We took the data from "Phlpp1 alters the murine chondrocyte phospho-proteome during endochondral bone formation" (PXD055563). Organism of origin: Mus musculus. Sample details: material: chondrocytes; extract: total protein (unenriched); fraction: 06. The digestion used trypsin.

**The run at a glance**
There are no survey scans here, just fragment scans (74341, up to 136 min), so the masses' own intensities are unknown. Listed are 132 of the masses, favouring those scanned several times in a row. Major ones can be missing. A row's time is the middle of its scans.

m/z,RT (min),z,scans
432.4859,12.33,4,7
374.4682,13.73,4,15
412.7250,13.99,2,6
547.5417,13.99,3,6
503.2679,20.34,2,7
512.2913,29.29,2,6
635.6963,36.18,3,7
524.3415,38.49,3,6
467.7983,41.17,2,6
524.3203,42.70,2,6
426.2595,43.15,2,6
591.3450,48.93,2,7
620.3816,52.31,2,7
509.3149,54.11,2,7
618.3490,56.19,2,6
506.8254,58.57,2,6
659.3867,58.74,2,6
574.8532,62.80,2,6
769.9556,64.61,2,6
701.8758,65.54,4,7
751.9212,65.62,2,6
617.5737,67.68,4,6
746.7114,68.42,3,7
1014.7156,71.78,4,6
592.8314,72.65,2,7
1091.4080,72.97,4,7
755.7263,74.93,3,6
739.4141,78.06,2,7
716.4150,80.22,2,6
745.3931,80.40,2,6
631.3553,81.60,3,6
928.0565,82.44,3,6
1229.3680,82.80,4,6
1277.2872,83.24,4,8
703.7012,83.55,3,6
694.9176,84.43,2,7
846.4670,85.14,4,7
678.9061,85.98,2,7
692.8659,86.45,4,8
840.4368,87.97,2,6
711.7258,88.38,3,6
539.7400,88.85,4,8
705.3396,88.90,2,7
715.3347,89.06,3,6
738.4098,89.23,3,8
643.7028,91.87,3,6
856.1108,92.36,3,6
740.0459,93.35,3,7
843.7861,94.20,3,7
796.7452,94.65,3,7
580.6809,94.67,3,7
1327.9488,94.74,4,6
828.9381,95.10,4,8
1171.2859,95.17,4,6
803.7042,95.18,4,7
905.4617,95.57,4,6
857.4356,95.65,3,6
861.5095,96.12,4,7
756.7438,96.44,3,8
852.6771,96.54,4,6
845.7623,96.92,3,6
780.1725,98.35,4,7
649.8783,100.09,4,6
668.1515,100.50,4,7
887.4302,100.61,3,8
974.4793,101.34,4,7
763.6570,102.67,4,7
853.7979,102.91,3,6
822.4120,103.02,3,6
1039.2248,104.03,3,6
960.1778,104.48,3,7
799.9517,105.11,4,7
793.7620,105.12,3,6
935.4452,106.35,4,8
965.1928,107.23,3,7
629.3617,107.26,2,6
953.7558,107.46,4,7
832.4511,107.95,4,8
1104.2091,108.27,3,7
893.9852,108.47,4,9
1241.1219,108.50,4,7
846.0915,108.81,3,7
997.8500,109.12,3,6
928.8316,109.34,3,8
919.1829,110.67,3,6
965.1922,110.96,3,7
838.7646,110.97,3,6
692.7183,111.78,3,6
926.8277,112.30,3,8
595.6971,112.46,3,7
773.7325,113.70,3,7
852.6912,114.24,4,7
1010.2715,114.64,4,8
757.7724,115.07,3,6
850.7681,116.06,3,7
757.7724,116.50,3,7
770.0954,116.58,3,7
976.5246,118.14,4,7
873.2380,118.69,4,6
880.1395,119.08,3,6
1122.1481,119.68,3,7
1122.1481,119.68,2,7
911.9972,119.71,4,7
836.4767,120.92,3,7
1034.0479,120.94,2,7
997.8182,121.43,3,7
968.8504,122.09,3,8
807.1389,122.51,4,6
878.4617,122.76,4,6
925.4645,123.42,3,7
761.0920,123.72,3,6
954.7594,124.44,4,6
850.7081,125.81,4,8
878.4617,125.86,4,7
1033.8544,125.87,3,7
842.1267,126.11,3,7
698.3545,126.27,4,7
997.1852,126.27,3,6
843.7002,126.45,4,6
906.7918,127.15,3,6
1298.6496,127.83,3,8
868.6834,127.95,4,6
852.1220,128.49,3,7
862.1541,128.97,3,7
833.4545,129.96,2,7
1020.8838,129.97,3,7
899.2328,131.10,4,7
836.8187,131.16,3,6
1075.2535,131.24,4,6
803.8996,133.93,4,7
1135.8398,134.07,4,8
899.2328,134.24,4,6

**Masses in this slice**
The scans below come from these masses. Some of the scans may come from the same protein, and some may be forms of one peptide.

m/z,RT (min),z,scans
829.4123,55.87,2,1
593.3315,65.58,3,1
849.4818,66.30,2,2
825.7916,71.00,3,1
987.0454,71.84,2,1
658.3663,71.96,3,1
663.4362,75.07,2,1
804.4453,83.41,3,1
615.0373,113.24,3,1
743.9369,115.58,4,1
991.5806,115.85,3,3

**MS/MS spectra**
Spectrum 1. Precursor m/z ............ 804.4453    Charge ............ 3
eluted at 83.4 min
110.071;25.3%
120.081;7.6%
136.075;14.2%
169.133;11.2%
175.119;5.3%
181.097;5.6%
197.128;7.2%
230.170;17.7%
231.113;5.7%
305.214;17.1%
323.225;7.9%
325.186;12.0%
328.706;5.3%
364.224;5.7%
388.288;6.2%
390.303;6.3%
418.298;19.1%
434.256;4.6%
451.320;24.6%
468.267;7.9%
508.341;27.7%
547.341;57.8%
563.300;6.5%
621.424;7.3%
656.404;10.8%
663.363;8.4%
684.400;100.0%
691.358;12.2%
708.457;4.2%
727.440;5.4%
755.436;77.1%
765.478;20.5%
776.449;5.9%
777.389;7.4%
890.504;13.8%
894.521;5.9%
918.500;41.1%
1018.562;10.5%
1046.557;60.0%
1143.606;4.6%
Marked peaks:
684.40 b3
755.44 b4
1046.56 b6
547.34 b2
918.50 b5
508.34 y2
110.07 imm(H)
451.32 y1
765.48 y5
418.30 b1
305.21 cleaved tag
136.08 imm(Y)
890.50 a5
325.19 QPV internal
169.13 PV-CO internal
656.40 a3
1018.56 a6
120.08 imm(F)
621.42 y3
197.13 PV internal
563.30 b7-H2O++
390.30 a1
894.52 y6
727.44 a4
1143.61 b7
708.46 y4
Candidates, best first:
* [TMTpro]-LEHAYQPVQFEGSLGK[TMTpro], probability 0.99
Source protein: Protein PAT1 homolog 1 (Patl1, Q3TC46)

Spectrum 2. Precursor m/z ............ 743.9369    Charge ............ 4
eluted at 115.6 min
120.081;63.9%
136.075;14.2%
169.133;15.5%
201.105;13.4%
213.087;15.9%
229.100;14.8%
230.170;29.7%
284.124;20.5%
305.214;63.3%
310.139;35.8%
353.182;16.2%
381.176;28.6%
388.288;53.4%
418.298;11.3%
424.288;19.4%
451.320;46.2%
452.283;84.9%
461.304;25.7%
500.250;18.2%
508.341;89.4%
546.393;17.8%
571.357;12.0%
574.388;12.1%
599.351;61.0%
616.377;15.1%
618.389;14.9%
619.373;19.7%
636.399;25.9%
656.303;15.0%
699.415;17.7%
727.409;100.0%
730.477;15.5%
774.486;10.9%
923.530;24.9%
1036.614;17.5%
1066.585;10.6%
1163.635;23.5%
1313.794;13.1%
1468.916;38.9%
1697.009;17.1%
Marked peaks:
727.41 b3
508.34 y2
452.28 b1
120.08 imm(F)
305.21 cleaved tag
599.35 b2
451.32 y1
1468.92 b7
310.14 PPD internal
381.18 PPDA internal
636.40 y3
923.53 b5
1163.64 y8
284.12 PDA internal
619.37 y3-NH3
424.29 a1
546.39 LK[TMTpro] internal
699.42 a3
1036.61 b6
1697.01 b9
213.09 PD internal
656.30 PPDAFQ internal
618.39 y3-H2O
229.10 PM internal
201.11 PM-CO internal
571.36 a2
774.49 b8-H2O++
1066.59 y7
Candidates, best first:
* [TMTpro]-FFQPVLK[TMTpro]PMLPPDAFQGK[TMTpro], probability 0.99
Source protein: 2,4-dienoyl-CoA reductase [(3E)-enoyl-CoA-producing], mitochondrial (Decr1, Q9CQ62)

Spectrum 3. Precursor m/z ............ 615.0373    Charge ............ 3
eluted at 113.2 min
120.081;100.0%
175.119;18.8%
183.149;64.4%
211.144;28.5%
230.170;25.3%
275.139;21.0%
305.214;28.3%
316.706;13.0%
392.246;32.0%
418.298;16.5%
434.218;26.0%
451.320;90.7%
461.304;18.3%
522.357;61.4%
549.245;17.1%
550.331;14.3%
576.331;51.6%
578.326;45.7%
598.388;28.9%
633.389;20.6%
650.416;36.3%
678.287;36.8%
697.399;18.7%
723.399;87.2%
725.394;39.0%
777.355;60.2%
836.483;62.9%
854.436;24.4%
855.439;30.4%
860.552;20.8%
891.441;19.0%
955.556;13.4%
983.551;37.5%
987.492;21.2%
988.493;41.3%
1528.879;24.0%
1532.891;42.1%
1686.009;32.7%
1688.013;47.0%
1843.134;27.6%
Marked peaks:
120.08 imm(F)
451.32 y1
723.40 b4
183.15 PI-CO internal
836.48 b5
522.36 y2
576.33 b3
983.55 b6
650.42 y3
211.14 PI internal
305.21 cleaved tag
860.55 y5
633.39 y3-NH3
461.30 b2
955.56 a6
Candidates, best first:
* [TMTpro]-GVN[Deamidated]FLFPIQAK[TMTpro], probability 0.99
Source protein: Nucleolar RNA helicase 2 (Ddx21, Q9JIK5)

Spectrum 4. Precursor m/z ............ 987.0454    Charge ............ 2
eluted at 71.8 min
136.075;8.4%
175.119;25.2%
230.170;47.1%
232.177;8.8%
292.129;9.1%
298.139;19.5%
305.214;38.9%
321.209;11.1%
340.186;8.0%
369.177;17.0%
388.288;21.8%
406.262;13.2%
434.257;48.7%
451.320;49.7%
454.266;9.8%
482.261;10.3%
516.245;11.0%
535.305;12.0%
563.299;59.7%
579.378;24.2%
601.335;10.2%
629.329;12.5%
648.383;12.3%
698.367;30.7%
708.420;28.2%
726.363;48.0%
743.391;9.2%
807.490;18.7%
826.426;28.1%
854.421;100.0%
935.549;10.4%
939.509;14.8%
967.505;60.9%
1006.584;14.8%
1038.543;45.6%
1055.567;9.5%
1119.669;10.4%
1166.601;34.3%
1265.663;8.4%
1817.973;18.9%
Marked peaks:
854.42 b4
967.51 b5
563.30 b2
451.32 y1
434.26 b1
726.36 b3
1038.54 b6
305.21 cleaved tag
1166.60 b7
698.37 a3
708.42 y3
826.43 a4
579.38 y2
807.49 y4
939.51 a5
1006.58 y6
406.26 a1
535.31 a2
935.55 y5
1119.67 y7
292.13 YQ internal
1265.66 b8
136.08 imm(Y)
Candidates, best first:
* [TMTpro]-EEYQLAQVEQK[TMTpro], probability 0.99
Source protein: Nucleolar RNA helicase 2 (Ddx21, Q9JIK5)

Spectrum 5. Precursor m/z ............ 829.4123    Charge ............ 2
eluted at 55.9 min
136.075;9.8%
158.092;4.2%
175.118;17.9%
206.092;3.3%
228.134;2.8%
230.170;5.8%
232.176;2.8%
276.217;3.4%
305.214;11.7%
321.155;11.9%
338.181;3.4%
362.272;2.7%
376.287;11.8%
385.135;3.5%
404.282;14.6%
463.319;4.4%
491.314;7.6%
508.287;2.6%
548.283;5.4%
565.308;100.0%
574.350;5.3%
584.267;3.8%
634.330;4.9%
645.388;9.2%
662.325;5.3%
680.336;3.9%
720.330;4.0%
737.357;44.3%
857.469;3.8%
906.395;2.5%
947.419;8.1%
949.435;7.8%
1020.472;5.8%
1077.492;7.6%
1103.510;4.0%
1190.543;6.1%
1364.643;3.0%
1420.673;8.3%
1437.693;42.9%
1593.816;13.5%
Marked peaks:
565.31 y5
737.36 y7
175.12 y1
404.28 b1
321.16 y2-NH3
376.29 a1
305.21 cleaved tag
136.08 imm(Y)
645.39 b4-CH4SO
949.44 y9
491.31 b2
1190.54 y12-CH4SO
1020.47 y10
548.28 y5-NH3
574.35 b3-CH4SO
463.32 a2
158.09 y1-NH3
1103.51 y11-CH4SO
720.33 y7-NH3
680.34 y6
857.47 b6-CH4SO
385.14 PDGN[Deamidated] internal
338.18 y2
228.13 GGL internal
508.29 y4
Candidates, best first:
* [TMTpro]-VSM[Oxidation]APDGN[Deamidated]GGLYR, probability 0.99
Source protein: UDP-N-acetylhexosamine pyrophosphorylase (Uap1, Q91YN5)

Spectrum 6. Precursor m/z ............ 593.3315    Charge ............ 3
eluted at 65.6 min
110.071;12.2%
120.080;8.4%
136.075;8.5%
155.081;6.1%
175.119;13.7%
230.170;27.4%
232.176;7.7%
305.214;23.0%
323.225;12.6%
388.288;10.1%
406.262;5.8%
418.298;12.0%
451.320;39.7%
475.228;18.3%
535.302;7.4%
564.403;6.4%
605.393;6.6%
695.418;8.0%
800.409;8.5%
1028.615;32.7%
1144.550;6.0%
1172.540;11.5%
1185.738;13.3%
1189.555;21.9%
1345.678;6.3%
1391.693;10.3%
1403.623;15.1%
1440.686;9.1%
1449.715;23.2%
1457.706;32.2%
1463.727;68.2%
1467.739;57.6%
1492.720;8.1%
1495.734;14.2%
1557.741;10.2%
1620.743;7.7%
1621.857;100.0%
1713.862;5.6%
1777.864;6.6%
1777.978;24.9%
Marked peaks: -
Candidates, best first: unassigned

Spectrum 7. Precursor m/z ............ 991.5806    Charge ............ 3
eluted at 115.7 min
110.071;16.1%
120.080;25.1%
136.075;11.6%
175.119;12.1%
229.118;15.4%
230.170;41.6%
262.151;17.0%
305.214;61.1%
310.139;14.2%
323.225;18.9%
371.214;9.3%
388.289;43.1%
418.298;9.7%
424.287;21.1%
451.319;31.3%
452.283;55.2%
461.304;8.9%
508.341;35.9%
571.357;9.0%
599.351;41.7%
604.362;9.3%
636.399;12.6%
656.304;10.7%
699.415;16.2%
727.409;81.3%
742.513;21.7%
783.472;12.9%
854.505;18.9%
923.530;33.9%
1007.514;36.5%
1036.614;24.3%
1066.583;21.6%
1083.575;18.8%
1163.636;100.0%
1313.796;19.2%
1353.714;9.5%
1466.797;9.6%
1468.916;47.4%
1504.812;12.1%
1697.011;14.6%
Same neutral mass as scan 2, in a different charge state and at about the same time. Shared peaks include scan 2's b6, b7, b9, y1, y2, y3, y7 and y8.
Marked peaks:
1163.64 y8
727.41 b3
305.21 cleaved tag
452.28 b1
1468.92 b7
599.35 b2
508.34 y2
923.53 b5
451.32 y1
120.08 imm(F)
1036.61 b6
742.51 PVLK[TMTpro] internal
1066.58 y7
424.29 a1
854.51 y5
699.42 a3
1697.01 b9
310.14 PPD internal
783.47 y4
636.40 y3
1504.81 y11
656.30 PPDAFQ internal
571.36 a2
Candidates, best first:
* [TMTpro]-FFQPVLK[TMTpro]PMLPPDAFQGK[TMTpro], probability 0.99
Source protein: 2,4-dienoyl-CoA reductase [(3E)-enoyl-CoA-producing], mitochondrial (Decr1, Q9CQ62)

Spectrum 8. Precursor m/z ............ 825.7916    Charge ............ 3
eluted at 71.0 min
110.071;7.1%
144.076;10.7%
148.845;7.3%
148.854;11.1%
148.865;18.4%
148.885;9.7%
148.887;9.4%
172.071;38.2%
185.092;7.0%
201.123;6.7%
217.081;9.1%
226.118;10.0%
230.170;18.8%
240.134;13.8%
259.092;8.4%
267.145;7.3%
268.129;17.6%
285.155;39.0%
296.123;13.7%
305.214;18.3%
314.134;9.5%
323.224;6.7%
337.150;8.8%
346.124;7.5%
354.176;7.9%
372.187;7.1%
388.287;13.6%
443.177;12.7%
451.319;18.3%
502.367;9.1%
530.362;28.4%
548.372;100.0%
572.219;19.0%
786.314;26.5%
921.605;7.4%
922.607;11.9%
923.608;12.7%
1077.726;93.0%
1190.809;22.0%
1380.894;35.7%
Marked peaks:
548.37 y2
1077.73 y4
285.16 b3
172.07 b2
530.36 y2-H2O
1190.81 y5
572.22 PSEEE internal
451.32 y1
305.21 cleaved tag
268.13 b3-NH3
296.12 PSE-H2O internal
443.18 PSEE internal
144.08 a2
226.12 QP internal
314.13 PSE internal
217.08 SE internal
259.09 EE internal
354.18 b4-H2O
346.12 SEE internal
267.15 b3-H2O
372.19 b4
185.09 PS internal
201.12 LS internal
Candidates, best first:
* NGLSQPSEEEVDIPK[TMTpro]PK[TMTpro], probability 0.90
Source protein: Nucleolar RNA helicase 2 (Ddx21, Q9JIK5)

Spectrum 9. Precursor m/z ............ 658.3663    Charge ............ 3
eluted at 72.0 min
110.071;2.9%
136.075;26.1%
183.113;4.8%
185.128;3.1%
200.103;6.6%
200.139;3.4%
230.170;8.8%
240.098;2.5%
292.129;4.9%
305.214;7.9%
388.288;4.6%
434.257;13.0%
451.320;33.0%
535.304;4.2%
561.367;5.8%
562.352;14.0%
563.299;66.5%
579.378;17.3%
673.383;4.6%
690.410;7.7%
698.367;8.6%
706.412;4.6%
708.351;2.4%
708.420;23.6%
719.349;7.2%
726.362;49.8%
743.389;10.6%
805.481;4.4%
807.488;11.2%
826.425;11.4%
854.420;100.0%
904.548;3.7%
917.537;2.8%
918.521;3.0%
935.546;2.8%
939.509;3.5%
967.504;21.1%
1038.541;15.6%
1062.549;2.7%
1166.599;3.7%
Same neutral mass as scan 4, at another charge and at about the same time. The peaks in common include that scan's b5, b6, b7, y1, y2, y3, y4 and y5.
Marked peaks:
854.42 b4
563.30 b2
726.36 b3
451.32 y1
136.08 imm(Y)
708.42 y3
967.50 b5
579.38 y2
1038.54 b6
562.35 y2-NH3
434.26 b1
826.43 a4
807.49 y4
698.37 a3
305.21 cleaved tag
690.41 y3-H2O
200.10 AQ internal
561.37 y2-H2O
292.13 YQ internal
535.30 a2
1166.60 b7
939.51 a5
185.13 LA internal
918.52 y5-NH3
917.54 y5-H2O
935.55 y5
708.35 b3-H2O
Candidates, best first:
* [TMTpro]-EEYQLAQVEQK[TMTpro], probability 0.99
Source protein: Nucleolar RNA helicase 2 (Ddx21, Q9JIK5)

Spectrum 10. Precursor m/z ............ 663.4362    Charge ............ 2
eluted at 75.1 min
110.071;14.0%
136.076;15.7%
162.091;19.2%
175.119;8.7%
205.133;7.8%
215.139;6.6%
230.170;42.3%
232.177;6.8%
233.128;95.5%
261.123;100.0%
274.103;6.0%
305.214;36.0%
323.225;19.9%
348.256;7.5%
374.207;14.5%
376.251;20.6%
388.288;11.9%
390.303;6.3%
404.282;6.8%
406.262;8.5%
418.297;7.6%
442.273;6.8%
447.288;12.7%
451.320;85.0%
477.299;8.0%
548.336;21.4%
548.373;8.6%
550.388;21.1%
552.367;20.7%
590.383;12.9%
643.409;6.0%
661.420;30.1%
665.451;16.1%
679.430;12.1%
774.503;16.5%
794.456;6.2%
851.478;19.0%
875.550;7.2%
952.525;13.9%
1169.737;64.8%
Marked peaks:
451.32 y1
305.21 cleaved tag
661.42 b4
548.34 b3
552.37 y2
376.25 b1
774.50 b5
665.45 y3
447.29 b2
348.26 a1
875.55 b6
643.41 b4-H2O
Candidates, best first:
* [TMTpro]-AATILTK[TMTpro], probability 0.99
Source protein: Condensin complex subunit 2 (Ncaph, Q8C156)

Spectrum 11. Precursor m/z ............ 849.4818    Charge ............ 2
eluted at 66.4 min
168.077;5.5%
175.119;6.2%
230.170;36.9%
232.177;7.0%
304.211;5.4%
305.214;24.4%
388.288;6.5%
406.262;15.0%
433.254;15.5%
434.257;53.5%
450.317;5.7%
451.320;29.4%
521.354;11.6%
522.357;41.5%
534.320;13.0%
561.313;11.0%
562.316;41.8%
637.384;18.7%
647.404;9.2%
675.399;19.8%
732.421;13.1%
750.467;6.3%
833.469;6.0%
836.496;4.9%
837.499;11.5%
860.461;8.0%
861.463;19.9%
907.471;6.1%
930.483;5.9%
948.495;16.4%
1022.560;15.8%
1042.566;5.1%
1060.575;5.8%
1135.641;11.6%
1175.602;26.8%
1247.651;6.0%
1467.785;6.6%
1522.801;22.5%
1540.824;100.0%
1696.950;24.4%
Marked peaks:
434.26 b1
562.32 b2
522.36 y2
451.32 y1
305.21 cleaved tag
861.46 b5
675.40 b3
637.38 y3
948.50 b6
406.26 a1
732.42 b4
534.32 a2
837.50 y5
647.40 a3
750.47 y4
833.47 a5
1247.65 b9
930.48 b6-H2O
Candidates, best first:
* [TMTpro]-EQLGESIDAK[TMTpro], probability 0.99
Source protein: Nucleolar RNA helicase 2 (Ddx21, Q9JIK5)

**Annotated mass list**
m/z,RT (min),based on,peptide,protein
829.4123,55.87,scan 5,[TMTpro]-VSM[Oxidation]APDGN[Deamidated]GGLYR,Uap1
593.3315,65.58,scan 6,not assigned,-
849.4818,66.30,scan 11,[TMTpro]-EQLGESIDAK[TMTpro],Ddx21
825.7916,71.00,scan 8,NGLSQPSEEEVDIPK[TMTpro]PK[TMTpro],Ddx21
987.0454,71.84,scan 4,[TMTpro]-EEYQLAQVEQK[TMTpro],Ddx21
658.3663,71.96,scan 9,[TMTpro]-EEYQLAQVEQK[TMTpro],Ddx21
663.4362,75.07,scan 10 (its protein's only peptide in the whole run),[TMTpro]-AATILTK[TMTpro],Ncaph (rests on one peptide)
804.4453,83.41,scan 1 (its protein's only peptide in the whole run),[TMTpro]-LEHAYQPVQFEGSLGK[TMTpro],Patl1 (rests on one peptide)
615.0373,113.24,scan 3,[TMTpro]-GVN[Deamidated]FLFPIQAK[TMTpro],Ddx21
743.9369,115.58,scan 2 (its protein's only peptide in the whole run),[TMTpro]-FFQPVLK[TMTpro]PMLPPDAFQGK[TMTpro],Decr1 (rests on one peptide)
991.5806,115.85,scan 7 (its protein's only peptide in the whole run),[TMTpro]-FFQPVLK[TMTpro]PMLPPDAFQGK[TMTpro],Decr1 (rests on one peptide)

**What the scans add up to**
- Scans 3, 4, 8, 9 and 11: 4 peptides of Nucleolar RNA helicase 2 (Ddx21, Q9JIK5). These scans cover residues 186-202, 277-287, 617-627 and 731-740 of its 851 residues.